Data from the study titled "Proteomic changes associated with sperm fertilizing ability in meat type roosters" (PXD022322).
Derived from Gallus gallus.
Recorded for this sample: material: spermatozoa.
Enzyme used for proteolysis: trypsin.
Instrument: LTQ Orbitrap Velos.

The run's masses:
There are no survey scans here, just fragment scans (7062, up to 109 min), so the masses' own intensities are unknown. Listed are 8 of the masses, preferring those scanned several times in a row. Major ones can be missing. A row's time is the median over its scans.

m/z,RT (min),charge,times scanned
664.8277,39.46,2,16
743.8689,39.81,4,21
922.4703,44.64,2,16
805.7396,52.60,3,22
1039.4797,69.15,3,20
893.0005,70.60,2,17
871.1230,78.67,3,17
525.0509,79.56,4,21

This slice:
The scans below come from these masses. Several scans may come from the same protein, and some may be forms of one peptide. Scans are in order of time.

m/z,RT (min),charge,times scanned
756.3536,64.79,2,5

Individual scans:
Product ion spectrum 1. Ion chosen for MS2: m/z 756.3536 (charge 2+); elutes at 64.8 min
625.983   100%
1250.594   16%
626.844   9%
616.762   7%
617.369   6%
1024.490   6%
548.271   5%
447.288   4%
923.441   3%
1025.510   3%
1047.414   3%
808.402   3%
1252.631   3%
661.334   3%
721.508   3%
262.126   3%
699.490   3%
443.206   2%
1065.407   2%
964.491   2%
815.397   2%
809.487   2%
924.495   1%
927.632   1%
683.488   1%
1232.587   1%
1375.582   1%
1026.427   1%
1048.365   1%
Interpretation: FNPETDFLTGADGK, probable, 90%
Source protein: Aconitate hydratase, mitochondrial (ACO2, Q8AYI3)
Peak assignments:
  262.126 b2
  548.271 y6
  661.334 y7
  808.402 y8
  923.441 y9
  1024.490 y10
  1025.510 y10 M+1
  1232.587 y12-H2O
  1250.594 y12

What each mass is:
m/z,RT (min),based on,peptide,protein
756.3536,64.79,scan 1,FNPETDFLTGADGK,ACO2